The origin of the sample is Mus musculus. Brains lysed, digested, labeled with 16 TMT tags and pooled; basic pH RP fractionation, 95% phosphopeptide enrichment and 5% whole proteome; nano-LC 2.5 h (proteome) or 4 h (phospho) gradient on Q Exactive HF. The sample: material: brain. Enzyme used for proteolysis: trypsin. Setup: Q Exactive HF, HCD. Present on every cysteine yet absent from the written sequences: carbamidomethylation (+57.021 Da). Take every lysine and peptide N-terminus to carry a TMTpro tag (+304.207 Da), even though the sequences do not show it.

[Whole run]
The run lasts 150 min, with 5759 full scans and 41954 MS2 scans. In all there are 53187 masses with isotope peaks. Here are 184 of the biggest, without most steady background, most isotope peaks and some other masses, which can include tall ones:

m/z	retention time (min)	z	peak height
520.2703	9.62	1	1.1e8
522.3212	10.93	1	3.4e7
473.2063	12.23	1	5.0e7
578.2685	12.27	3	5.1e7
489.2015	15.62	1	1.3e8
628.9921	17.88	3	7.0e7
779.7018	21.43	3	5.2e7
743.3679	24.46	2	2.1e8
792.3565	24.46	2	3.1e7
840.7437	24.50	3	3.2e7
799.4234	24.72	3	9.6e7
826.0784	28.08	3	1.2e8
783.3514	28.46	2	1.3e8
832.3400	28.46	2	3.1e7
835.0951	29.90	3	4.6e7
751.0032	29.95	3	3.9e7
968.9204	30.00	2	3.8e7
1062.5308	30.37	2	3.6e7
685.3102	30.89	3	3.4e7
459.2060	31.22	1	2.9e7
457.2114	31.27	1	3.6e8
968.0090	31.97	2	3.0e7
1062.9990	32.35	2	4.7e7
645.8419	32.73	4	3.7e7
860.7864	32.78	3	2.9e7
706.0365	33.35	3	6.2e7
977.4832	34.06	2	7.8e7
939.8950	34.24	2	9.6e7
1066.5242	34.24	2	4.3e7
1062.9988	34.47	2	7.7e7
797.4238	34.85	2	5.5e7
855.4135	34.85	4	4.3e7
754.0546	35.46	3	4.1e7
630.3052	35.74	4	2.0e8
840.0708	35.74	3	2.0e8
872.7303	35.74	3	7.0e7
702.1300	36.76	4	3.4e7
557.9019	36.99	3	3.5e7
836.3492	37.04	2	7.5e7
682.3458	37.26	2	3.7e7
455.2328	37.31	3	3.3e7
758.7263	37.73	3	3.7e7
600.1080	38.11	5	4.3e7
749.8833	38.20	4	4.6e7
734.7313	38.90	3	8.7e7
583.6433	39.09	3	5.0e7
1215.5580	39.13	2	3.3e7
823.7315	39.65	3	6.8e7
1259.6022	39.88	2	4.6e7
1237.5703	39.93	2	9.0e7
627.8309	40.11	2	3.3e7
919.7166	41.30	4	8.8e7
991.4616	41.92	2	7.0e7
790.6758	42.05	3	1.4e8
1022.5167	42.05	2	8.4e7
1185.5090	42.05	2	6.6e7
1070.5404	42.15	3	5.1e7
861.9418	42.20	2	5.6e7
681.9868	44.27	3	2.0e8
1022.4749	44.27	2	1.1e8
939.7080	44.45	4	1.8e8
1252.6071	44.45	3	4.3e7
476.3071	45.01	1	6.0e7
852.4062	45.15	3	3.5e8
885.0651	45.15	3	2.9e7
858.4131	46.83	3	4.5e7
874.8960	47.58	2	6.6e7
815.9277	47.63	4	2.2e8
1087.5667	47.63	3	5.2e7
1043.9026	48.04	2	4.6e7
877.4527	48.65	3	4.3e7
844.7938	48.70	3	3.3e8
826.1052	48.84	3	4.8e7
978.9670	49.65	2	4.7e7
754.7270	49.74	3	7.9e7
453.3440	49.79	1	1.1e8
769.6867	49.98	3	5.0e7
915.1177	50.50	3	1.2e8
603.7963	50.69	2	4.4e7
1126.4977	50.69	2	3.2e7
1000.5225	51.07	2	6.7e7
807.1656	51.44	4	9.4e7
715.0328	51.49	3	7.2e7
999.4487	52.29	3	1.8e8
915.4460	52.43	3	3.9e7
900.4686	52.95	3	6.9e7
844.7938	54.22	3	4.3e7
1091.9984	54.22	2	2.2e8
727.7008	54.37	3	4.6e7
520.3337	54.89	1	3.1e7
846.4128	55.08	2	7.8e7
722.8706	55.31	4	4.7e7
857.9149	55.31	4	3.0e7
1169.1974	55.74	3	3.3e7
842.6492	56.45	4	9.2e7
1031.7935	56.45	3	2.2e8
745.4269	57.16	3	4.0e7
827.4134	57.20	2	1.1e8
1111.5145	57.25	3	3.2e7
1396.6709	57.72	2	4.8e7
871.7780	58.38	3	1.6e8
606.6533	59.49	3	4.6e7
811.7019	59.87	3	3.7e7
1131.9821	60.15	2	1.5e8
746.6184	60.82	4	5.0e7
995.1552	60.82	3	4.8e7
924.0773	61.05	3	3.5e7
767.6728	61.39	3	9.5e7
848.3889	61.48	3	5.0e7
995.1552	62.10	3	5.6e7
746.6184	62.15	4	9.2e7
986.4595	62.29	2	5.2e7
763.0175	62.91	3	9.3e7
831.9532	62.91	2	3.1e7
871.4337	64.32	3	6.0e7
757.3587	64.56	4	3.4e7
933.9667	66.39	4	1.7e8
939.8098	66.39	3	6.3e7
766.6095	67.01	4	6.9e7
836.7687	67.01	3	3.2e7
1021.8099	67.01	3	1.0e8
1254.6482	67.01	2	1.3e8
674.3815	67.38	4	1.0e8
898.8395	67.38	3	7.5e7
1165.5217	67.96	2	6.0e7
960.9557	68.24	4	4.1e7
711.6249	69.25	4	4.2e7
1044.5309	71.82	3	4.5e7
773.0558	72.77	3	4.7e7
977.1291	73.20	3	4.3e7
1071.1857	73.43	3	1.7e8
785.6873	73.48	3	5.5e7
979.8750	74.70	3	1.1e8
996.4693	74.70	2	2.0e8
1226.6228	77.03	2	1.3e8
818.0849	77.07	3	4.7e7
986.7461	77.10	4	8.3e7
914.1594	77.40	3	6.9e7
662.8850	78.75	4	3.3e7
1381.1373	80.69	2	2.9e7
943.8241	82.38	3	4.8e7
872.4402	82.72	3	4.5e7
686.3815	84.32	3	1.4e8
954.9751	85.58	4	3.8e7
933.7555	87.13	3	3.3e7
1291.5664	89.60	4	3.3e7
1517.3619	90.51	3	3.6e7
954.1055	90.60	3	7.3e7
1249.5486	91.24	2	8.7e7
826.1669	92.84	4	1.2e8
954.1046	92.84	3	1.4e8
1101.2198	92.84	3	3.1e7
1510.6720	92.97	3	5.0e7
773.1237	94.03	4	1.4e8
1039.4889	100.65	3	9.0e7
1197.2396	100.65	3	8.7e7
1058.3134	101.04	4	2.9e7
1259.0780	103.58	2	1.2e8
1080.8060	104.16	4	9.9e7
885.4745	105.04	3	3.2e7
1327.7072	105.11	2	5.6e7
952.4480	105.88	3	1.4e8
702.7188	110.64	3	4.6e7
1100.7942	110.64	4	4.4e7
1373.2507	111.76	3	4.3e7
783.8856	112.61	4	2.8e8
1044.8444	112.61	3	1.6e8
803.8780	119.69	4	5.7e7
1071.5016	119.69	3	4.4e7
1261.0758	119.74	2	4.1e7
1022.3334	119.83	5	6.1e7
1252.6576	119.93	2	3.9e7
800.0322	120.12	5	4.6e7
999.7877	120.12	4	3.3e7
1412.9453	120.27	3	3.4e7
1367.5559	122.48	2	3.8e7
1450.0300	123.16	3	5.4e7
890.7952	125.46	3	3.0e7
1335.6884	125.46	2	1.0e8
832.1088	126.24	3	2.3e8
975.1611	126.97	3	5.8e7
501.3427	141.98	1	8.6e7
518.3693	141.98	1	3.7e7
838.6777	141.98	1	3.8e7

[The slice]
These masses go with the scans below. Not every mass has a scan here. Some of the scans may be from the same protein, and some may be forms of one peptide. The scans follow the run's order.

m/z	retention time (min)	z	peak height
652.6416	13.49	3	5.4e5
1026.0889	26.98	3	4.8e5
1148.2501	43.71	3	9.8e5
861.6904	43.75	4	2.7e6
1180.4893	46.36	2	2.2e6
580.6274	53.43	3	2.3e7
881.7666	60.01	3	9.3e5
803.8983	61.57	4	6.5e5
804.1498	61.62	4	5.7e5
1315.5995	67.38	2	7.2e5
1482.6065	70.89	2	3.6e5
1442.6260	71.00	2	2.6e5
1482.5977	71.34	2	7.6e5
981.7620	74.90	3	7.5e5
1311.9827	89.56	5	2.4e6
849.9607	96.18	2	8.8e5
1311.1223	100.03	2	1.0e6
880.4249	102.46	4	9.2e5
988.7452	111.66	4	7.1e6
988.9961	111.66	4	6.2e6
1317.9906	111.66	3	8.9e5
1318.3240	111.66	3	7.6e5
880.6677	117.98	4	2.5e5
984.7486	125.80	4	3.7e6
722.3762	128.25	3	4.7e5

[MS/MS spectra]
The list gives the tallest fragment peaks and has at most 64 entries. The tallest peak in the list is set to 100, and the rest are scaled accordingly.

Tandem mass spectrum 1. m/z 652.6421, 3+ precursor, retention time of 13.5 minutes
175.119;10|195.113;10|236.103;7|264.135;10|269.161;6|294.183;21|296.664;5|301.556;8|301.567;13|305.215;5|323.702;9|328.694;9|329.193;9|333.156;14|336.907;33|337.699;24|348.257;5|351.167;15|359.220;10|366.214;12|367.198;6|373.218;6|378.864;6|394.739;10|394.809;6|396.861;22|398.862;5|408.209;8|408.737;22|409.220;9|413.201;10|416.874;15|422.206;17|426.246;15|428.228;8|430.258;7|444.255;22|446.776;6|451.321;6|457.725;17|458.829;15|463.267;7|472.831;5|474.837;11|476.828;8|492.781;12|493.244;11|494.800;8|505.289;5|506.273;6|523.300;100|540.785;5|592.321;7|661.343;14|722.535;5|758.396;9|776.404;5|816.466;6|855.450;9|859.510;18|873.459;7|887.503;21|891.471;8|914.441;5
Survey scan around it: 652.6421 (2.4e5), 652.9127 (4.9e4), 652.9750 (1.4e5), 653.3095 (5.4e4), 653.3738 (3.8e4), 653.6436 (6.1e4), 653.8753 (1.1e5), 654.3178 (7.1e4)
Top hit: RGS[Phospho]SAAAPPSS[Phospho]PPPGR, fairly high; RGSS[Phospho]AAAPPSS[Phospho]PPPGR, very low
Peak assignments (first sequence):
- 523.300: y5
- 337.699: b4-H3PO4(2+)
- 444.255: b7-H3PO4(2+)
- 408.737: b6-H3PO4(2+)
- 294.183: b3-H3PO4(2+)
- 887.503: b7-H3PO4
- 422.206: b5(2+)
- 457.725: b6(2+)
- 426.246: y4
- 492.781: b8-H3PO4(2+)
- 493.244: b7(2+)
- 413.201: b5-H2O(2+)
- 175.119: y1
- 195.113: int(PP)
- 329.193: y3
- 409.220: y4-NH3
- 873.459: y9-H3PO4
- 592.321: y6-H3PO4
- 816.466: b6-H3PO4
- 373.218: b5-H3PO4(2+)
- 506.273: y5-NH3
- 305.215: tag ion
- 296.664: y6-H3PO4(2+)
- 776.404: y8-H3PO4
- 914.441: b6

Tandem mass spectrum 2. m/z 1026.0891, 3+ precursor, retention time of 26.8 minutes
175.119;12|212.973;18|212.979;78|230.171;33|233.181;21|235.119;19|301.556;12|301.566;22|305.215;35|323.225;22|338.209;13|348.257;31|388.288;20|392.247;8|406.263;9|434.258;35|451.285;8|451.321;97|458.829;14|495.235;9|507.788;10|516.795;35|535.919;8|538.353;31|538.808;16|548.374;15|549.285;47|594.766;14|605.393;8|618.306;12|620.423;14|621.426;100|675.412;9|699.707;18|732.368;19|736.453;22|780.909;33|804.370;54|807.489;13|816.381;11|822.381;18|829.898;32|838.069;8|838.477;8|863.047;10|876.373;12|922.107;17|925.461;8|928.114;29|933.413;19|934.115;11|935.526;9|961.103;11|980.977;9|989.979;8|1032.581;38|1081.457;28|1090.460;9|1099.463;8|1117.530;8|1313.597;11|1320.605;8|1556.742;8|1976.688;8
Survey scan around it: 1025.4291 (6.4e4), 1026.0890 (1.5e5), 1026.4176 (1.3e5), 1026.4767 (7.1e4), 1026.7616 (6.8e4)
Top hit: EDS[Phospho]ADEHRSS[Phospho]EEES[Phospho]HADGLK, very low; EDS[Phospho]ADEHRS[Phospho]SEEES[Phospho]HADGLK, very low; EDS[Phospho]ADEHRS[Phospho]S[Phospho]EEESHADGLK, very low; EDSADEHRS[Phospho]S[Phospho]EEES[Phospho]HADGLK, very low
Peak assignments (first sequence):
- 621.426: y3
- 451.321: y1
- 804.370: b5-H3PO4
- 549.285: b2
- 305.215: tag ion
- 434.258: b1
- 736.453: y4
- 933.413: b6-H3PO4
- 807.489: y5
- 618.306: b3-H3PO4
- 1313.597: b9-H3PO4
- 406.263: a1

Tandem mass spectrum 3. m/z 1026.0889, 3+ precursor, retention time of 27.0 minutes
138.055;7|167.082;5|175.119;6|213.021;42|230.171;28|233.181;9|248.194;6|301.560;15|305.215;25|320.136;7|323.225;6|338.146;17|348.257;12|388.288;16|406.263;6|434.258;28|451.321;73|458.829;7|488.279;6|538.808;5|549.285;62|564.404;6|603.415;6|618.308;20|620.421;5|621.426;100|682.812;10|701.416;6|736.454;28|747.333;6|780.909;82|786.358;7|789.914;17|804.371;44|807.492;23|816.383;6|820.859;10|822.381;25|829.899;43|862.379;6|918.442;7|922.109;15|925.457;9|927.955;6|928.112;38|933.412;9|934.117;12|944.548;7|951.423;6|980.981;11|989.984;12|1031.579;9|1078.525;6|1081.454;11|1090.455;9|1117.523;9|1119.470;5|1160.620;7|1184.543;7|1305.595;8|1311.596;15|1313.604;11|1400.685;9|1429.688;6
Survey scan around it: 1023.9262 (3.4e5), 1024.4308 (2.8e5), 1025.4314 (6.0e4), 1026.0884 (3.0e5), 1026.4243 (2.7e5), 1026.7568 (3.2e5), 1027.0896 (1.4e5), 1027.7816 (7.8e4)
Top hit: unknown

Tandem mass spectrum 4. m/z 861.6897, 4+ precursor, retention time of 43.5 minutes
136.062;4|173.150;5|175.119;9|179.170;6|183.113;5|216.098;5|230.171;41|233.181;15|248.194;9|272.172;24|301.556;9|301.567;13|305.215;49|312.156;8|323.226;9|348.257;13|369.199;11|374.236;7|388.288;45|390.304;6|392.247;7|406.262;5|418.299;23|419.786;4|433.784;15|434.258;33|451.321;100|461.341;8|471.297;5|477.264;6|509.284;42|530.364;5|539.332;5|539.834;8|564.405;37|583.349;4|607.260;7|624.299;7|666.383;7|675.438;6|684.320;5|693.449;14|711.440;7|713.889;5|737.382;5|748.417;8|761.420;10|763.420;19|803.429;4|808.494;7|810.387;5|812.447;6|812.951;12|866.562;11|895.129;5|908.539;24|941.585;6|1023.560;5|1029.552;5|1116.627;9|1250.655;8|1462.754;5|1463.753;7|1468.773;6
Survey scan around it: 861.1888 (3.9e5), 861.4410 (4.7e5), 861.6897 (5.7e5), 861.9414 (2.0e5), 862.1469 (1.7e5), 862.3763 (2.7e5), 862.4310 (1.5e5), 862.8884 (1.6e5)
Top hit: EKPNSGGTKS[Phospho]DS[Phospho]ASDSQEIK as its M+2 isotope, very low; EKPNS[Phospho]GGTKSDS[Phospho]ASDSQEIK as its M+2 isotope, very low; EKPNSGGTKS[Phospho]DSAS[Phospho]DSQEIK as its M+2 isotope, very low; EKPNSGGT[Phospho]KSDS[Phospho]ASDSQEIK as its M+2 isotope, very low
Peak assignments (first sequence):
- 451.321: y1
- 305.215: tag ion
- 564.405: y2
- 434.258: b1
- 908.539: y5
- 433.784: b2(2+)
- 693.449: y3
- 866.562: b2
- 539.834: b4(2+) M+1
- 1250.655: y9-H3PO4
- 675.438: y3-H2O
- 1023.560: y6
- 539.332: b4(2+)
- 406.262: a1
- 216.098: int(GGT)

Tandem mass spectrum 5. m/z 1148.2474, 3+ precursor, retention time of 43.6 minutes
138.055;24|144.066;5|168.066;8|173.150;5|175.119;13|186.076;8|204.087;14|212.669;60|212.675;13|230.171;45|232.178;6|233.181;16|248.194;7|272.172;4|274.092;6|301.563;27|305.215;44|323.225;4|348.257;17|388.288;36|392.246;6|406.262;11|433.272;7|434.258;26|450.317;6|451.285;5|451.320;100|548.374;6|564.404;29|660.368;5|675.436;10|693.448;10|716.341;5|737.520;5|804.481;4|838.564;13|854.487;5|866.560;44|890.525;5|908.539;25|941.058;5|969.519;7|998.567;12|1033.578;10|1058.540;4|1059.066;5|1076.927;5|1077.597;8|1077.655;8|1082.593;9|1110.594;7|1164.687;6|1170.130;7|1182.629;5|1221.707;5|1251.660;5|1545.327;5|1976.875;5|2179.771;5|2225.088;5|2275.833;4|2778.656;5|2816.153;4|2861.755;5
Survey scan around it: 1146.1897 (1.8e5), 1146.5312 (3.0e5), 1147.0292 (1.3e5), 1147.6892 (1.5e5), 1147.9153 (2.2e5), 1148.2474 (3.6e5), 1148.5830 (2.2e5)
Top hit: EKPNSGGTKS[Phospho]DS[Phospho]ASDSQEIK as its M+1 isotope, low; EKPNSGGT[Phospho]KSDS[Phospho]ASDSQEIK as its M+1 isotope, very low; EKPNSGGTKS[Phospho]DSAS[Phospho]DSQEIK as its M+1 isotope, very low; EKPNSGGT[Phospho]KSDSAS[Phospho]DSQEIK as its M+1 isotope, very low
Peak assignments (first sequence):
- 451.320: y1
- 866.560: b2
- 305.215: tag ion
- 564.404: y2
- 434.258: b1
- 908.539: y5
- 838.564: a2
- 998.567: b11-H3PO4(2+)
- 406.262: a1
- 675.436: y3-H2O
- 693.448: y3
- 1077.655: b4
- 1110.594: y7
- 1164.687: b5
- 1221.707: b6
- 890.525: y5-H2O
- 941.058: b10-H3PO4(2+)
- 804.481: y4-NH3

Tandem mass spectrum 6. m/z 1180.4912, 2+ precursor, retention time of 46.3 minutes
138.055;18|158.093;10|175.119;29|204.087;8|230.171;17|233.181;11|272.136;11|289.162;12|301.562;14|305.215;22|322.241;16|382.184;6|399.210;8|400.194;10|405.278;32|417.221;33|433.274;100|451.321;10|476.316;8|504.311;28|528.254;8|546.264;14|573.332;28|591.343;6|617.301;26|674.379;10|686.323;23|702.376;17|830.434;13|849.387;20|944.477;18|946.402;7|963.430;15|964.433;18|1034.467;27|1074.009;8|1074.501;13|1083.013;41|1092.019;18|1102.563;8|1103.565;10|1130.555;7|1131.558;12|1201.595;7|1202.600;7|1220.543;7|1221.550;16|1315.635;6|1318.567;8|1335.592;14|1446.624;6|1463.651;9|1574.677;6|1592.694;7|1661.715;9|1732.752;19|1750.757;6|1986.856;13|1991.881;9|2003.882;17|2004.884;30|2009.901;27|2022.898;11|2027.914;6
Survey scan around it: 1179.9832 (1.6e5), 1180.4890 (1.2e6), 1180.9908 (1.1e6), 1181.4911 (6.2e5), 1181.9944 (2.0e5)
Top hit: QAS[Phospho]EQNWANYS[Phospho]AEQNR, high
Peak assignments:
- 433.274: b1
- 417.221: y3
- 405.278: a1
- 175.119: y1
- 573.332: b3-H3PO4
- 504.311: b2
- 1034.467: y9-H3PO4
- 617.301: y5
- 686.323: y6-H3PO4
- 305.215: tag ion
- 849.387: y7-H3PO4
- 944.477: b6-H3PO4
- 964.433: y8-H3PO4 M+1
- 702.376: b4-H3PO4
- 963.430: y8-H3PO4
- 546.264: y4
- 830.434: b5-H3PO4
- 289.162: y2
- 272.136: y2-NH3
- 400.194: y3-NH3
- 158.093: y1-NH3
- 399.210: y3-H2O
- 528.254: y4-H2O
- 476.316: a2
- 1130.555: b7-H3PO4
- 1220.543: y10-H3PO4
- 1202.600: b8-H3PO4 M+1
- 1201.595: b8-H3PO4
- 1315.635: b9-H3PO4

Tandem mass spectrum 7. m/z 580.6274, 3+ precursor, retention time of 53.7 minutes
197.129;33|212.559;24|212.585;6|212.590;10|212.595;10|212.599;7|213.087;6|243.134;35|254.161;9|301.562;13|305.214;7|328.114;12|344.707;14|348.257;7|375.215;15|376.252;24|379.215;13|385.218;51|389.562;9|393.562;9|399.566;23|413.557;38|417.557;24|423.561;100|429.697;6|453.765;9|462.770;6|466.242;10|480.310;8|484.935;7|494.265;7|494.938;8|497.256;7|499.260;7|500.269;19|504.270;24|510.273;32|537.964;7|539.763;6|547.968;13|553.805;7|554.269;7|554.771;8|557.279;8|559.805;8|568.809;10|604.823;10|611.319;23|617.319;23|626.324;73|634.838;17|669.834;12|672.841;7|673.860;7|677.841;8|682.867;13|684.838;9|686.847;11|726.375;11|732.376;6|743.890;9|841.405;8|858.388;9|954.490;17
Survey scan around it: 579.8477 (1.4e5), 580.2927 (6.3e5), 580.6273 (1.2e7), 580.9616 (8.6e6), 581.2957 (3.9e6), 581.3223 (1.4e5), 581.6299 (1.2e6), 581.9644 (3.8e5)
Top hit: ASS[Phospho]RPRPDDLEI, low; AS[Phospho]SRPRPDDLEI, low
Peak assignments (first sequence):
- 626.324: b8(2+)
- 243.134: y2-H2O
- 376.252: b1
- 954.490: y8
- 634.838: b9-H3PO4(2+)
- 344.707: b4-H3PO4(2+)
- 547.968: precursor-H3PO4(3+)
- 328.114: int(PDD)
- 568.809: b7(2+)
- 466.242: int(PRPD)
- 305.214: tag ion
- 348.257: a1

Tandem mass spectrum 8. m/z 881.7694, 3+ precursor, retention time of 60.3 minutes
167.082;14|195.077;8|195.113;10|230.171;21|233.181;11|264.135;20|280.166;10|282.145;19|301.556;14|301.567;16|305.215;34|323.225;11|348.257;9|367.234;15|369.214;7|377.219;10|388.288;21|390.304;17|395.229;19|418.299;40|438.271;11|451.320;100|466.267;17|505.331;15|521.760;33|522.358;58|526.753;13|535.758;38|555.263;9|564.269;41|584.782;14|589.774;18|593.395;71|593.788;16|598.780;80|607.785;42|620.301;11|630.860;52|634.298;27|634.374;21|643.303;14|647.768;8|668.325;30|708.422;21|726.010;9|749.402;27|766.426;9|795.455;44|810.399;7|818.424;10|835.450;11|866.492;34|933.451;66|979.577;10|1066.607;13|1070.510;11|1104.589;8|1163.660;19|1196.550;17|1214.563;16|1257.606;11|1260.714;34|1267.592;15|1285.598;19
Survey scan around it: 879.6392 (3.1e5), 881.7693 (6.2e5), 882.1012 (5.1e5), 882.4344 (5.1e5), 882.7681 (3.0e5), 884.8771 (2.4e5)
Top hit: ISEDS[Phospho]N[Deamidated]HGSAPPSLASDAAK, fairly high
Peak assignments:
- 451.320: y1
- 593.395: y3
- 933.451: b6-H3PO4
- 522.358: y2
- 630.860: y10(2+)
- 795.455: y5
- 607.785: b9-H3PO4(2+)
- 564.269: b8-H3PO4(2+)
- 418.299: b1
- 535.758: b7-H3PO4(2+)
- 866.492: y6
- 1260.714: y10
- 305.215: tag ion
- 749.402: b4
- 634.374: b3
- 708.422: y4
- 264.135: int(PPS-H2O)
- 1163.660: y9
- 282.145: int(PPS)
- 395.229: int(PPSL)
- 1285.598: b10-H3PO4
- 466.267: int(PPSLA)
- 390.304: a1
- 1214.563: b9-H3PO4
- 505.331: b2
- 643.303: b10-H3PO4(2+)
- 1066.607: y8
- 1070.510: b7-H3PO4
- 195.113: int(PP)
- 818.424: b5-H3PO4
- 979.577: y7
- 647.768: b9-H2O(2+)
- 369.214: int(PSLA)

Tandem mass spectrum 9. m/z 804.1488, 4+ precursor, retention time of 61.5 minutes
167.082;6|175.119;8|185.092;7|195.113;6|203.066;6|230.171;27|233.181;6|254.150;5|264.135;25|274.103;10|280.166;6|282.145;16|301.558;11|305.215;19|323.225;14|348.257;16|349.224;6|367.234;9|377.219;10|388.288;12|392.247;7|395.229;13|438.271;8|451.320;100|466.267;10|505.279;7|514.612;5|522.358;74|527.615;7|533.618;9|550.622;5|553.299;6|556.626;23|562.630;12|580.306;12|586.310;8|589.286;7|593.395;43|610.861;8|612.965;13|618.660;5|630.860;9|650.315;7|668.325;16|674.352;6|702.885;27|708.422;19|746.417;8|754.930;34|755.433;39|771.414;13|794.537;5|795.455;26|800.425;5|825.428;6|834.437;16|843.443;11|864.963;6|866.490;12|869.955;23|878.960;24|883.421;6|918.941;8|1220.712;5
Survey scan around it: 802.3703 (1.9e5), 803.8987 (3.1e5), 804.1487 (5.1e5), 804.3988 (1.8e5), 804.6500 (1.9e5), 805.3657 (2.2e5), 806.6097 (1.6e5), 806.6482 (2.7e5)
Top hit: GKIS[Phospho]EDS[Phospho]N[Deamidated]HGSAPPSLASDAAK as its M+1 isotope, medium; GKIS[Phospho]EDS[Phospho]NHGSAPPSLASDAAK as its M+2 isotope, very low; GKIS[Phospho]EDSNHGS[Phospho]APPSLASDAAK as its M+2 isotope, very low
Peak assignments (first sequence):
- 451.320: y1
- 522.358: y2
- 593.395: y3
- 795.455: y5
- 264.135: int(PPS-H2O)
- 305.215: tag ion
- 708.422: y4
- 282.145: int(PPS)
- 395.229: int(PPSL)
- 866.490: y6
- 466.267: int(PPSLA)
- 274.103: int(ASD)
- 630.860: y10(2+)
- 610.861: b6-H3PO4(2+)
- 553.299: int(PPSLAS)
- 1220.712: b6-H3PO4
- 794.537: b2

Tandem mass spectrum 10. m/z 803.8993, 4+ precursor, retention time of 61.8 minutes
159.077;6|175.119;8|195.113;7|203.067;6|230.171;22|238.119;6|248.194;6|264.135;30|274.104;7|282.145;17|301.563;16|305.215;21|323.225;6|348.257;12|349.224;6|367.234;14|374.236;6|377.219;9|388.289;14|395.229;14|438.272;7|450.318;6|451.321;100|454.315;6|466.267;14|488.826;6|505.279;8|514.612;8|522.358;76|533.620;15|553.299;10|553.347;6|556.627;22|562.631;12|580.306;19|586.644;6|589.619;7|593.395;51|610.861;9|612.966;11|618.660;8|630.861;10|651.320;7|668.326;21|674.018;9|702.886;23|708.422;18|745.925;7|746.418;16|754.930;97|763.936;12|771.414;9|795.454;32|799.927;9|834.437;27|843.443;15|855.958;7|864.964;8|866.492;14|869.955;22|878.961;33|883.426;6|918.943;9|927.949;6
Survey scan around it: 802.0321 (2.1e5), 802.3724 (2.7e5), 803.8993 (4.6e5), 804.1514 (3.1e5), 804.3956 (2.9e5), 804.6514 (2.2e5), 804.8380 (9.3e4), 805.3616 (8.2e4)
Compared with scan 8, the neutral mass is about 569.28 Da heavier. The peaks in common include that scan's y1, y2, y3, y4, y5, y6 and y10(2+).
Top hit: GKIS[Phospho]EDS[Phospho]N[Deamidated]HGSAPPSLASDAAK, fairly high
Peak assignments:
- 451.321: y1
- 522.358: y2
- 593.395: y3
- 795.454: y5
- 264.135: int(PPS-H2O)
- 305.215: tag ion
- 708.422: y4
- 282.145: int(PPS)
- 466.267: int(PPSLA)
- 866.492: y6
- 395.229: int(PPSL)
- 630.861: y10(2+)
- 553.299: int(PPSLAS)
- 610.861: b6-H3PO4(2+)
- 274.104: int(ASD)
- 488.826: b4-H3PO4(2+)
- 927.949: b12-H3PO4(2+)
- 553.347: b5-H3PO4(2+)
- 454.315: b3(2+)

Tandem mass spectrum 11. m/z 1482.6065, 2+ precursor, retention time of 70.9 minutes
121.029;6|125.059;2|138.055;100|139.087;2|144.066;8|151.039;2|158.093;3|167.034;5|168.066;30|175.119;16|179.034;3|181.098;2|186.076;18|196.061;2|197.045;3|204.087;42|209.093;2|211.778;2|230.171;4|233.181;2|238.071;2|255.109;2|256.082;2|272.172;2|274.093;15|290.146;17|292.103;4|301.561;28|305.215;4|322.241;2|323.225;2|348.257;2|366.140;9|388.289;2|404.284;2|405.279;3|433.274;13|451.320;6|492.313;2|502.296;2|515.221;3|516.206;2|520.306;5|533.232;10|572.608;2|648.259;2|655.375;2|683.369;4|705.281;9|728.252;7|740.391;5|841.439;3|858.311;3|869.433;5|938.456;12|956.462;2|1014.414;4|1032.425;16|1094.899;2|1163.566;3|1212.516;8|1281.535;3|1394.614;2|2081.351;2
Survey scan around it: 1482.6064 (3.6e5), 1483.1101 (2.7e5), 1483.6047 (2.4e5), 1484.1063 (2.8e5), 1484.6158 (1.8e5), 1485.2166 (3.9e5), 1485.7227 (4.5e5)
Top hit: QSYGES[Phospho]PQLLS[Phospho]PT[Phospho]PTEGDQDDR, medium
Peak assignments:
- 290.146: y2
- 1032.425: y9
- 175.119: y1
- 433.274: b1
- 938.456: b6-H3PO4
- 533.232: y4
- 705.281: y6
- 1212.516: y11-H3PO4
- 520.306: b2
- 869.433: b5
- 740.391: b4
- 1014.414: y9-H2O
- 305.215: tag ion
- 683.369: b3
- 1163.566: b8-H3PO4
- 405.279: a1
- 158.093: y1-NH3
- 841.439: a5
- 515.221: y4-H2O
- 655.375: a3
- 502.296: b2-H2O
- 516.206: y4-NH3
- 648.259: y5
- 492.313: a2

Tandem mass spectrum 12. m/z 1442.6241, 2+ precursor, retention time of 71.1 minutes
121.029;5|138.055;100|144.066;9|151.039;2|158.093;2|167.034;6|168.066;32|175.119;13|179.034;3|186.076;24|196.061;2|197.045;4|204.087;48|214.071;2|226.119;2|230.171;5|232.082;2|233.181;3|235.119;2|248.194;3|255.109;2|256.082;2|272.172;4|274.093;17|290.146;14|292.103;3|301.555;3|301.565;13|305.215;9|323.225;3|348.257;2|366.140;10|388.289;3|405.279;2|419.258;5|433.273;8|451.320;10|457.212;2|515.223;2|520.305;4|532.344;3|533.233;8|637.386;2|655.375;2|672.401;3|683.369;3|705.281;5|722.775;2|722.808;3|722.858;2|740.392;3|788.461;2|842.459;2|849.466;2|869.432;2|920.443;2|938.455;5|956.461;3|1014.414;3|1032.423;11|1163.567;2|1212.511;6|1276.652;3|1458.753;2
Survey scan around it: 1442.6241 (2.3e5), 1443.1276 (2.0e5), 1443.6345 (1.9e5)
Top hit: QSYGESPQLLS[Phospho]PT[Phospho]PTEGDQDDR, low; QSYGES[Phospho]PQLLSPT[Phospho]PTEGDQDDR, very low; QSYGES[Phospho]PQLLS[Phospho]PTPTEGDQDDR, very low
Peak assignments (first sequence):
- 290.146: y2
- 175.119: y1
- 1032.423: y9
- 305.215: tag ion
- 433.273: b1
- 533.233: y4
- 1212.511: y11-H3PO4
- 705.281: y6
- 938.455: b6-H2O
- 520.305: b2
- 1014.414: y9-H2O
- 740.392: b4
- 1276.652: b9-H2O
- 683.369: b3
- 956.461: b6
- 1163.567: b8-H2O
- 405.279: a1
- 869.432: b5
- 655.375: a3
- 158.093: y1-NH3
- 515.223: y4-H2O

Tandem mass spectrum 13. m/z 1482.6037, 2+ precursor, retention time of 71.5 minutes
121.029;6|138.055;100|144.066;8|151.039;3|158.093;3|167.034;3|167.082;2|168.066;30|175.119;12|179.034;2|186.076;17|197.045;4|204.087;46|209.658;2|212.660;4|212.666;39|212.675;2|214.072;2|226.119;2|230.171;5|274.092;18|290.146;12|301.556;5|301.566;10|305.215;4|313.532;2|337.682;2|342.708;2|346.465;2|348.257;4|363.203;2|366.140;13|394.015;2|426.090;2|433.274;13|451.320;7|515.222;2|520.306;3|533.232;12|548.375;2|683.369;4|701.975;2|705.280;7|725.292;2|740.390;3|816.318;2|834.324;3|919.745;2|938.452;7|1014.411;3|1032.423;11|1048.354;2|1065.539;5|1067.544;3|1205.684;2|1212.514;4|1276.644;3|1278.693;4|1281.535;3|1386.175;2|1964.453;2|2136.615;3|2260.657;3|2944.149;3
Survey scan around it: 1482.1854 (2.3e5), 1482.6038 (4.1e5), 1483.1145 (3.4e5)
Top hit: QSYGES[Phospho]PQLLS[Phospho]PT[Phospho]PTEGDQDDR, fairly high
Peak assignments:
- 433.274: b1
- 175.119: y1
- 290.146: y2
- 533.232: y4
- 1032.423: y9
- 705.280: y6
- 938.452: b6-H3PO4
- 305.215: tag ion
- 683.369: b3
- 1212.514: y11-H3PO4
- 520.306: b2
- 740.390: b4
- 1276.644: b9-H3PO4
- 834.324: y7
- 1014.411: y9-H2O
- 158.093: y1-NH3
- 515.222: y4-H2O
- 816.318: y7-H2O

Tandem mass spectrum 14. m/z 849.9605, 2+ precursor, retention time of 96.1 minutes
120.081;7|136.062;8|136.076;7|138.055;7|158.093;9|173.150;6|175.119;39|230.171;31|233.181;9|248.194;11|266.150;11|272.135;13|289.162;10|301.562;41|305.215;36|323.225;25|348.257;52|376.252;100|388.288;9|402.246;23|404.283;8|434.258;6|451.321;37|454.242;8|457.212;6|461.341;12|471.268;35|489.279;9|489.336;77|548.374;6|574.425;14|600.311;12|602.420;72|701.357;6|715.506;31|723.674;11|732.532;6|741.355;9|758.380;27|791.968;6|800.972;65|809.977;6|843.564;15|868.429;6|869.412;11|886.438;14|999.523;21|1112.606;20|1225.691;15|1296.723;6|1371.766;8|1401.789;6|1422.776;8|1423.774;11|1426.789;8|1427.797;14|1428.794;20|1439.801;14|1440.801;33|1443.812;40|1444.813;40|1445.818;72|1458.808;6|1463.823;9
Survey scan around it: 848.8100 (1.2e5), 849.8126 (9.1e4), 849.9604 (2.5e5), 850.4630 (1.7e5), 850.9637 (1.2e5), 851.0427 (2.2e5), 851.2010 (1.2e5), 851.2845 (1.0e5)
Top hit: ALLLQGTES[Phospho]LNR, medium; ALLLQGT[Phospho]ESLNR, very low
Peak assignments (first sequence):
- 376.252: b1
- 489.336: b2
- 602.420: b3
- 800.972: precursor-H3PO4(2+)
- 348.257: a1
- 175.119: y1
- 305.215: tag ion
- 471.268: y4-H3PO4
- 715.506: b4
- 758.380: y7-H3PO4
- 402.246: y3
- 999.523: y9-H3PO4
- 1112.606: y10-H3PO4
- 1225.691: y11-H3PO4
- 843.564: b5
- 886.438: y8-H3PO4
- 574.425: a3
- 272.135: y2-NH3
- 461.341: a2
- 600.311: y5-H3PO4
- 289.162: y2
- 158.093: y1-NH3
- 701.357: y6-H3PO4

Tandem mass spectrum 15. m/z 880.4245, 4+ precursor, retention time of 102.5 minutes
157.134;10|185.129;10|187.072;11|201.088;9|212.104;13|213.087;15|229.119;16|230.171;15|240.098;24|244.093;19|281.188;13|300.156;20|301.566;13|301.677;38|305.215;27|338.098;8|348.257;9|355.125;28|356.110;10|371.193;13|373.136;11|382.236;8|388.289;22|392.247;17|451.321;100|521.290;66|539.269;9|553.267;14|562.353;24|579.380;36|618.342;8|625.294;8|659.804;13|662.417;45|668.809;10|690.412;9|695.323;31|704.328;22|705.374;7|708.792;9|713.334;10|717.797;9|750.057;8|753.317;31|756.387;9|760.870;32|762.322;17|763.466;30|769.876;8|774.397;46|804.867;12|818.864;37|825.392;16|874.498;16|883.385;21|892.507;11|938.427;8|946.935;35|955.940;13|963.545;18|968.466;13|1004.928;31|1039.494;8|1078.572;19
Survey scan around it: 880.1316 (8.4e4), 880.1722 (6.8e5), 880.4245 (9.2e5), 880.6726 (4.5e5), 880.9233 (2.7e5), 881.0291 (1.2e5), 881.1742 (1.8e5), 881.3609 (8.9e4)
Top hit: SEPSS[Phospho]PDHGSSAIEQDLAALDAEM[Oxidation]TQK, fairly high
Peak assignments:
- 451.321: y1
- 521.290: b2
- 774.397: b5-H3PO4
- 662.417: y3-H2O
- 818.864: b13(2+)
- 579.380: y2
- 753.317: b12-H2O(2+)
- 1004.928: b16(2+)
- 763.466: y4-CH4SO
- 355.125: int(EQD-H2O)
- 305.215: tag ion
- 562.353: y2-NH3
- 883.385: b14(2+)
- 300.156: int(DLA)
- 1078.572: y7-CH4SO
- 244.093: int(QD)
- 963.545: y6-CH4SO
- 392.247: b1
- 762.322: b12(2+)
- 229.119: int(DL)
- 213.087: int(PD)
- 371.193: int(IEQ)
- 955.940: b16-H3PO4(2+)
- 892.507: y5-CH4SO
- 373.136: int(EQD)
- 187.072: int(DA)
- 157.134: int(AI-CO)
- 185.129: int(AI)
- 713.334: b12-H3PO4(2+)
- 717.797: b11-H2O(2+)
- 201.088: int(AE)
- 769.876: b13-H3PO4(2+)
- 618.342: b3
- 705.374: b4

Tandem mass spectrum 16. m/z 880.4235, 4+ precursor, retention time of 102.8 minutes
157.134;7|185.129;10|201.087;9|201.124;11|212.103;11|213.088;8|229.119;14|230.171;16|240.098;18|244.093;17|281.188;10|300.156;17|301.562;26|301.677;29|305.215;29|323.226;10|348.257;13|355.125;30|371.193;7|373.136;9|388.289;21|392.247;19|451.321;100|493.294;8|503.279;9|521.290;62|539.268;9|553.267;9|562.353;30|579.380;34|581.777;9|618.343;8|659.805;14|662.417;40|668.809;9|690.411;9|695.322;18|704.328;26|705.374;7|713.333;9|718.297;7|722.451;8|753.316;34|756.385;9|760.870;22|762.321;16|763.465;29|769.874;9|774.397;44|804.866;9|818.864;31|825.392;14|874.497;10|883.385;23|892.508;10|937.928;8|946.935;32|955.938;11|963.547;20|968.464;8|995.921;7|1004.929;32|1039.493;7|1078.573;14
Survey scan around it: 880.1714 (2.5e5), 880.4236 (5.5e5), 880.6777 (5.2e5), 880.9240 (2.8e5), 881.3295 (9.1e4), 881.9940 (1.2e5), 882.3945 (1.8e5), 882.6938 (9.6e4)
Same precursor as scan 15 and at about the same time. Shared peaks include scan 15's b3, b4, b12(2+), b13(2+), b14(2+), b16(2+), y1 and y2.
Top hit: SEPSS[Phospho]PDHGSSAIEQDLAALDAEM[Oxidation]TQK, fairly high
Peak assignments:
- 451.321: y1
- 521.290: b2
- 774.397: b5-H3PO4
- 662.417: y3-H2O
- 579.380: y2
- 753.316: b12-H2O(2+)
- 1004.929: b16(2+)
- 818.864: b13(2+)
- 562.353: y2-NH3
- 355.125: int(EQD-H2O)
- 763.465: y4-CH4SO
- 305.215: tag ion
- 883.385: b14(2+)
- 963.547: y6-CH4SO
- 392.247: b1
- 244.093: int(QD)
- 300.156: int(DLA)
- 762.321: b12(2+)
- 1078.573: y7-CH4SO
- 229.119: int(DL)
- 201.124: int(DL-CO)
- 955.938: b16-H3PO4(2+)
- 185.129: int(AI)
- 892.508: y5-CH4SO
- 201.087: int(AE)
- 713.333: b12-H3PO4(2+)
- 373.136: int(EQD)
- 503.279: b2-H2O
- 769.874: b13-H3PO4(2+)
- 213.088: int(PD)
- 618.343: b3
- 493.294: a2
- 371.193: int(IEQ)
- 705.374: b4
- 995.921: b16-H2O(2+)
- 157.134: int(AI-CO)

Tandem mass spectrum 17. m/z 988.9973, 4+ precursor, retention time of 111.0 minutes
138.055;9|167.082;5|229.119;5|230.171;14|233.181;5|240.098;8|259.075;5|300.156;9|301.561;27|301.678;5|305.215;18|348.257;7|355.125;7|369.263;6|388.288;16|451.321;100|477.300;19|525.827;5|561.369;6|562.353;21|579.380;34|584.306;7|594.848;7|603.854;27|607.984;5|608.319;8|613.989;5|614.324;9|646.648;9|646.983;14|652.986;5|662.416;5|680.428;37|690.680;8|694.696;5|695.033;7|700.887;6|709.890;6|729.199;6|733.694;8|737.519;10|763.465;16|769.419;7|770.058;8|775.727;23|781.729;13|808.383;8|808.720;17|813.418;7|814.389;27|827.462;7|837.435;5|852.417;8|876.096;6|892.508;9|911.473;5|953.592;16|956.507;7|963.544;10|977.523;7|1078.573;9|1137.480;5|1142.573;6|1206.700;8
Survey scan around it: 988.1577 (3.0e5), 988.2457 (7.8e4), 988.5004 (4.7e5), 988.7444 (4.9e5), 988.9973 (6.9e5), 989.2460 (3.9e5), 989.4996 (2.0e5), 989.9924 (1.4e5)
Top hit: KSEPSS[Phospho]PDHGSSAIEQDLAALDAEM[Oxidation]TQK as its M+2 isotope, medium; KSEPS[Phospho]SPDHGSSAIEQDLAALDAEM[Oxidation]TQK as its M+2 isotope, very low
Peak assignments (first sequence):
- 451.321: y1
- 680.428: y3
- 579.380: y2
- 814.389: b17(3+)
- 603.854: b6-H3PO4(2+)
- 562.353: y2-NH3
- 477.300: b3(2+)
- 305.215: tag ion
- 763.465: y4-CH4SO
- 953.592: b3
- 737.519: b1
- 963.544: y6-CH4SO
- 300.156: int(DLA)
- 1078.573: y7-CH4SO
- 892.508: y5-CH4SO
- 1206.700: b6-H3PO4
- 827.462: y4
- 813.418: y12(2+)
- 956.507: y5
- 1142.573: y7
- 369.263: b1(2+)
- 561.369: y2-H2O
- 709.890: b8-H3PO4(2+)
- 229.119: int(DL)
- 662.416: y3-H2O
- 525.827: b4(2+)

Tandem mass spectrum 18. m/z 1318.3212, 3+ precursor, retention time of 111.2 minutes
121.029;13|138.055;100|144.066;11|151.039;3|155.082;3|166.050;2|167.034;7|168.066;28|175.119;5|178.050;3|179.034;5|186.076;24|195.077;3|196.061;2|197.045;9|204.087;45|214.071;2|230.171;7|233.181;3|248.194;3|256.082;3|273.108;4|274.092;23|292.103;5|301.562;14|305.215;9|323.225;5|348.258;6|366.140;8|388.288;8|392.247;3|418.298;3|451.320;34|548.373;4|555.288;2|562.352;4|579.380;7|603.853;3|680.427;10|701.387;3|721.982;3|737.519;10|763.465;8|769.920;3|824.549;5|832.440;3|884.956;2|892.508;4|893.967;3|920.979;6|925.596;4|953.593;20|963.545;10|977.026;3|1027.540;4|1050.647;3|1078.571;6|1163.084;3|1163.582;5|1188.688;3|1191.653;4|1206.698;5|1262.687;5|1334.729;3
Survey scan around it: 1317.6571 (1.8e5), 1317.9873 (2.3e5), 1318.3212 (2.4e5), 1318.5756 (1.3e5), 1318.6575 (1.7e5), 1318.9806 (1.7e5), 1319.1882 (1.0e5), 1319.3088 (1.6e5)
Top hit: KSEPSS[Phospho]PDHGSSAIEQDLAALDAEM[Oxidation]TQK as its M+2 isotope, medium; KSEPS[Phospho]SPDHGSSAIEQDLAALDAEM[Oxidation]TQK as its M+2 isotope, very low
Peak assignments (first sequence):
- 451.320: y1
- 953.593: b3
- 737.519: b1
- 963.545: y6-CH4SO
- 680.427: y3
- 305.215: tag ion
- 763.465: y4-CH4SO
- 579.380: y2
- 1078.571: y7-CH4SO
- 1206.698: b6-H3PO4
- 1262.687: y9-CH4SO
- 824.549: b2
- 925.596: a3
- 892.508: y5-CH4SO
- 1027.540: y6
- 1191.653: y8-CH4SO
- 562.352: y2-NH3
- 603.853: b6-H3PO4(2+)
- 1050.647: b4
- 893.967: b12-H3PO4(2+)

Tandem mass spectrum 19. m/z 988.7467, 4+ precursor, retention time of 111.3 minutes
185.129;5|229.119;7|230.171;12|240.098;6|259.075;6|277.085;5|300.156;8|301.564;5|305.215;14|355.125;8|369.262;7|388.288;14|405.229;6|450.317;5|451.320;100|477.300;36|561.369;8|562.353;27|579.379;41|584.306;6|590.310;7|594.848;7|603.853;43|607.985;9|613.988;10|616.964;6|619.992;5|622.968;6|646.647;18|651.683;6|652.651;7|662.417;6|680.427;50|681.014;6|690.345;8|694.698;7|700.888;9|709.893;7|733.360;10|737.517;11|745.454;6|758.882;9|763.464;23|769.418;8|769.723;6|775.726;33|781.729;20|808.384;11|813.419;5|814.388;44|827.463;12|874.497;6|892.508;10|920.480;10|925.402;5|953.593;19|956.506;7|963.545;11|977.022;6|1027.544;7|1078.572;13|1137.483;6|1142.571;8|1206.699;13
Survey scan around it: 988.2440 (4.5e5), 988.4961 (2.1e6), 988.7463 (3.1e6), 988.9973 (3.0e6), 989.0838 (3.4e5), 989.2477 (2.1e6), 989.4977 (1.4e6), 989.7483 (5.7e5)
Top hit: KSEPSS[Phospho]PDHGSSAIEQDLAALDAEM[Oxidation]TQK as its M+1 isotope, medium; KSEPS[Phospho]SPDHGSSAIEQDLAALDAEM[Oxidation]TQK as its M+1 isotope, very low
Peak assignments (first sequence):
- 451.320: y1
- 680.427: y3
- 814.388: b17(3+)
- 603.853: b6-H3PO4(2+)
- 579.379: y2
- 477.300: b3(2+)
- 562.353: y2-NH3
- 763.464: y4-CH4SO
- 953.593: b3
- 305.215: tag ion
- 1078.572: y7-CH4SO
- 1206.699: b6-H3PO4
- 827.463: y4
- 737.517: b1
- 963.545: y6-CH4SO
- 892.508: y5-CH4SO
- 733.360: b15(3+)
- 758.882: b8(2+)
- 690.345: b14(3+)
- 561.369: y2-H2O
- 300.156: int(DLA)
- 1142.571: y7
- 652.651: b13(3+)
- 229.119: int(DL)
- 956.506: y5
- 369.262: b1(2+)
- 709.893: b8-H3PO4(2+)
- 1027.544: y6
- 405.229: y4-H2O(2+)
- 662.417: y3-H2O
- 259.075: int(EM[Oxidation]-H2O)
- 277.085: int(EM[Oxidation])
- 185.129: int(AI)
- 813.419: y12(2+)

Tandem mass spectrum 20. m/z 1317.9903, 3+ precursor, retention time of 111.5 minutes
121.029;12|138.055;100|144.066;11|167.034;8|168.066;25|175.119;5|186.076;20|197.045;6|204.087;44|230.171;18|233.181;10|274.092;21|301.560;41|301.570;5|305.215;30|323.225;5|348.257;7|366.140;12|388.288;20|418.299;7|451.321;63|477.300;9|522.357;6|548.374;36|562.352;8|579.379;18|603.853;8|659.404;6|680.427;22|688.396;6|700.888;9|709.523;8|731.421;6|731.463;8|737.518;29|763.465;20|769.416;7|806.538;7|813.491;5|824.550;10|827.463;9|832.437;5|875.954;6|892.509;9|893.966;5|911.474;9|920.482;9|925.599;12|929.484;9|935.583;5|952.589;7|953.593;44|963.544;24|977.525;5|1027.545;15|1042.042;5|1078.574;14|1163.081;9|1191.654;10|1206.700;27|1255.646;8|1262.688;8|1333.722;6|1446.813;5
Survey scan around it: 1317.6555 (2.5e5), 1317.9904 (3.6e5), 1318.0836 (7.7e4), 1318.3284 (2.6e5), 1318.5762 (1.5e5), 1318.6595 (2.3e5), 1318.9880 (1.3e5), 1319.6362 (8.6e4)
Top hit: KSEPSS[Phospho]PDHGSSAIEQDLAALDAEM[Oxidation]TQK as its M+1 isotope, medium; KSEPS[Phospho]SPDHGSSAIEQDLAALDAEM[Oxidation]TQK as its M+1 isotope, very low
Peak assignments (first sequence):
- 451.321: y1
- 953.593: b3
- 305.215: tag ion
- 737.518: b1
- 1206.700: b6-H3PO4
- 963.544: y6-CH4SO
- 680.427: y3
- 763.465: y4-CH4SO
- 579.379: y2
- 1027.545: y6
- 1078.574: y7-CH4SO
- 925.599: a3
- 824.550: b2
- 1191.654: y8-CH4SO
- 477.300: b3(2+)
- 827.463: y4
- 929.484: b13-H3PO4(2+)
- 892.509: y5-CH4SO
- 603.853: b6-H3PO4(2+)
- 1262.688: y9-CH4SO
- 709.523: a1
- 1255.646: y8
- 562.352: y2-NH3
- 806.538: b2-H2O
- 1333.722: y10-CH4SO
- 893.966: b12-H3PO4(2+)
- 935.583: b3-H2O
- 1446.813: y11-CH4SO

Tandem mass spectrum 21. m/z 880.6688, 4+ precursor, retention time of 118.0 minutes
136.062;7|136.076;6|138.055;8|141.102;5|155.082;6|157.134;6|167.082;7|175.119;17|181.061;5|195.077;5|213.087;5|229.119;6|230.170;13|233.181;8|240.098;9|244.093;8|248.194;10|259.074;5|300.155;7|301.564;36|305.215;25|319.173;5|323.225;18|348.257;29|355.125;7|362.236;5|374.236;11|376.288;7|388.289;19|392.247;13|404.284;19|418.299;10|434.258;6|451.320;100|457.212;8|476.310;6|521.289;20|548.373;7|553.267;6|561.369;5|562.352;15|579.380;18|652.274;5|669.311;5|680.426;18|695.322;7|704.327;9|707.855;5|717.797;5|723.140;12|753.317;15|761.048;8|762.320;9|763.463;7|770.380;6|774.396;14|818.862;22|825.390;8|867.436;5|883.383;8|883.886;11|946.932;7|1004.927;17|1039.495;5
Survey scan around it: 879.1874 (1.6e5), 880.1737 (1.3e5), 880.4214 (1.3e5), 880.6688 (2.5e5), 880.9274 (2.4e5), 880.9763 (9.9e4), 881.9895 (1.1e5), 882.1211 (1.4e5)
Top hit: SEPSS[Phospho]PDHGSSAIEQDLAALDAEM[Oxidation]TQK as its M+1 isotope, low; SEPS[Phospho]SPDHGSSAIEQDLAALDAEM[Oxidation]TQK as its M+1 isotope, very low
Peak assignments (first sequence):
- 451.320: y1
- 305.215: tag ion
- 818.862: b13(2+)
- 521.289: b2
- 680.426: y3
- 579.380: y2
- 1004.927: b16(2+)
- 562.352: y2-NH3
- 753.317: b12-H2O(2+)
- 774.396: b5-H3PO4
- 392.247: b1
- 883.886: b14(2+) M+1
- 762.320: b12(2+)
- 883.383: b14(2+)
- 763.463: y4-CH4SO
- 300.155: int(DLA)
- 717.797: b11-H2O(2+)
- 561.369: y2-H2O

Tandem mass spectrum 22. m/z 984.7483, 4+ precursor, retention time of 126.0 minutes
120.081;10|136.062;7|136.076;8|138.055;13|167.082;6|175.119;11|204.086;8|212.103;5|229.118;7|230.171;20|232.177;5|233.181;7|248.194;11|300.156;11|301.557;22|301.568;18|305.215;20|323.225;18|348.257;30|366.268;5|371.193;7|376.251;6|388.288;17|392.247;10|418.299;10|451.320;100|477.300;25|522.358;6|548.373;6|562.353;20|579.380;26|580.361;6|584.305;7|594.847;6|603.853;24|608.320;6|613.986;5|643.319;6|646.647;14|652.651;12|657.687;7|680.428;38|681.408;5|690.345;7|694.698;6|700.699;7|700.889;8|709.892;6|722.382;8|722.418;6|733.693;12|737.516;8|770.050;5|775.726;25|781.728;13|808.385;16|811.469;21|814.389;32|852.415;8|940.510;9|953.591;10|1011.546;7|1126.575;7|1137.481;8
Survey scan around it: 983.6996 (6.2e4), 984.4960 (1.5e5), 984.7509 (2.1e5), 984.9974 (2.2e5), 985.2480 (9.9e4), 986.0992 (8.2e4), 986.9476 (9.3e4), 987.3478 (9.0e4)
Top hit: KSEPSS[Phospho]PDHGSSAIEQDLAALDAEMTQK as its M+1 isotope, medium; KSEPS[Phospho]SPDHGSSAIEQDLAALDAEMTQK as its M+1 isotope, very low
Peak assignments (first sequence):
- 451.320: y1
- 680.428: y3
- 814.389: b17(3+)
- 579.380: y2
- 477.300: b3(2+)
- 603.853: b6-H3PO4(2+)
- 811.469: y4
- 305.215: tag ion
- 562.353: y2-NH3
- 652.651: b13(3+)
- 300.156: int(DLA)
- 953.591: b3
- 940.510: y5
- 737.516: b1
- 1126.575: y7
- 690.345: b14(3+)
- 229.118: int(DL)
- 371.193: int(IEQ)
- 1011.546: y6
- 709.892: b8-H3PO4(2+)

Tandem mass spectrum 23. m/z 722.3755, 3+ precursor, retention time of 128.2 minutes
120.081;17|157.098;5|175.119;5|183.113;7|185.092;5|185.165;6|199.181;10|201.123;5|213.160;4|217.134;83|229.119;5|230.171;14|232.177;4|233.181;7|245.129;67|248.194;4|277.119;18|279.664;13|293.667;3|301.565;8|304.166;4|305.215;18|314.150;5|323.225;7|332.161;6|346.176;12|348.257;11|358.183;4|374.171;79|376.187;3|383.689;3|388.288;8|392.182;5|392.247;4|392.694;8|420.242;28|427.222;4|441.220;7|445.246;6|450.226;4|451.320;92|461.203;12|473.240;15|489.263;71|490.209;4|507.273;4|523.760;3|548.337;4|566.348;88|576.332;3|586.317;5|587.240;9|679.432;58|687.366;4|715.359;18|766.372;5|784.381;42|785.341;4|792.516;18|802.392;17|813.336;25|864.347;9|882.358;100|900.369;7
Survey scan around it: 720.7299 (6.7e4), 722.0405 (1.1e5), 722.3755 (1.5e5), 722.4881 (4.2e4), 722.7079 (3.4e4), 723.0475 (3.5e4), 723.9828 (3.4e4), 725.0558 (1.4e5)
Top hit: DS[Phospho]PESPFEVIIDK as its M+1 isotope, fairly high
Peak assignments:
- 882.358: b5-H2O
- 451.320: y1
- 566.348: y2
- 217.134: int(PF-CO)
- 374.171: int(PFE)
- 489.263: b2-H3PO4
- 245.129: int(PF)
- 679.432: y3
- 420.242: b1
- 813.336: b4
- 277.119: int(FE)
- 715.359: b4-H3PO4
- 305.215: tag ion
- 792.516: y4
- 802.392: b5-H3PO4
- 120.081: imm F
- 473.240: int(PFEV)
- 461.203: int(ESPF)
- 587.240: b2
- 900.369: b5
- 332.161: int(SPF)
- 185.165: int(VI-CO)
- 586.317: b3-H3PO4
- 201.123: int(EV-CO)
- 229.119: int(EV)
- 314.150: int(SPF-H2O)
- 185.092: int(SP)
- 157.098: int(SP-CO)
- 785.341: a4
- 213.160: int(VI)
- 392.247: a1
- 548.337: y2-H2O
- 376.187: int(FEV)

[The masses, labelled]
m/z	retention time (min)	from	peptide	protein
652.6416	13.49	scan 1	RGS[Phospho]SAAAPPSS[Phospho]PPPGR (site uncertain)	Stk32c
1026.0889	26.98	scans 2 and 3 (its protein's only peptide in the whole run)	EDS[Phospho]ADEHRSS[Phospho]EEES[Phospho]HADGLK (site uncertain)	Zscan21 (rests on one peptide)
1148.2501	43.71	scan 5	EKPNSGGTKS[Phospho]DS[Phospho]ASDSQEIK as its M+1 isotope (site uncertain)	Nmt2
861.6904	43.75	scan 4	EKPNSGGTKS[Phospho]DS[Phospho]ASDSQEIK as its M+2 isotope (only a guess)	Nmt2, if the peptide is right
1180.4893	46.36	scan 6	QAS[Phospho]EQNWANYS[Phospho]AEQNR	Gja1
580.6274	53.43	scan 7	ASS[Phospho]RPRPDDLEI (site uncertain)	Gja1
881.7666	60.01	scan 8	ISEDS[Phospho]N[Deamidated]HGSAPPSLASDAAK	Plcb1
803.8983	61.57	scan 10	GKIS[Phospho]EDS[Phospho]N[Deamidated]HGSAPPSLASDAAK	Plcb1
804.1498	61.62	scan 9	GKIS[Phospho]EDS[Phospho]N[Deamidated]HGSAPPSLASDAAK as its M+1 isotope (modification uncertain)	Plcb1
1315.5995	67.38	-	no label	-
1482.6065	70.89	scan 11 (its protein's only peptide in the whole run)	QSYGES[Phospho]PQLLS[Phospho]PT[Phospho]PTEGDQDDR (uncertain)	Ablim2 (or a close relative), if the peptide is right (rests on one peptide)
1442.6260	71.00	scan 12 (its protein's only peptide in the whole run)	QSYGESPQLLS[Phospho]PT[Phospho]PTEGDQDDR (site uncertain)	Ablim2 (or a close relative) (rests on one peptide)
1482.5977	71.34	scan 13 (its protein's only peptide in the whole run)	QSYGES[Phospho]PQLLS[Phospho]PT[Phospho]PTEGDQDDR	Ablim2 (or a close relative) (rests on one peptide)
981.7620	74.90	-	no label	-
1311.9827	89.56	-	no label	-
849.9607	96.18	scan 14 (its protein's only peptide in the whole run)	ALLLQGTES[Phospho]LNR (site uncertain)	Vti1b (rests on one peptide)
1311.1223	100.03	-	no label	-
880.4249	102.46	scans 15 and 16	SEPSS[Phospho]PDHGSSAIEQDLAALDAEM[Oxidation]TQK	Plcb1
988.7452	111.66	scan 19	KSEPSS[Phospho]PDHGSSAIEQDLAALDAEM[Oxidation]TQK as its M+1 isotope (site uncertain)	Plcb1
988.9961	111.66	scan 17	KSEPSS[Phospho]PDHGSSAIEQDLAALDAEM[Oxidation]TQK as its M+2 isotope (site uncertain)	Plcb1
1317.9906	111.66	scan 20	KSEPSS[Phospho]PDHGSSAIEQDLAALDAEM[Oxidation]TQK as its M+1 isotope (site uncertain)	Plcb1
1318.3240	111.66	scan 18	KSEPSS[Phospho]PDHGSSAIEQDLAALDAEM[Oxidation]TQK as its M+2 isotope (site uncertain)	Plcb1
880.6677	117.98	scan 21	SEPSS[Phospho]PDHGSSAIEQDLAALDAEM[Oxidation]TQK as its M+1 isotope (uncertain)	Plcb1, if the peptide is right
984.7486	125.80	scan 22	KSEPSS[Phospho]PDHGSSAIEQDLAALDAEMTQK as its M+1 isotope (site uncertain)	Plcb1
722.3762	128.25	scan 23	DS[Phospho]PESPFEVIIDK as its M+1 isotope	Rtn3

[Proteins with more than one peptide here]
- Scans 6 and 7: 2 peptides of Gap junction alpha-1 protein (Gja1, P23242). These scans cover residues 304-319 and 371-382 of its 382 residues.
- Scans 8, 9, 10, 15, 16, 17, 18, 19, 20 and 22: 4 peptides of 1-phosphatidylinositol 4,5-bisphosphate phosphodiesterase beta-1 (Plcb1, Q9Z1B3). These scans cover residues 977-1004 and 1171-1192 of its 1216 residues. Scan 21 may belong here too.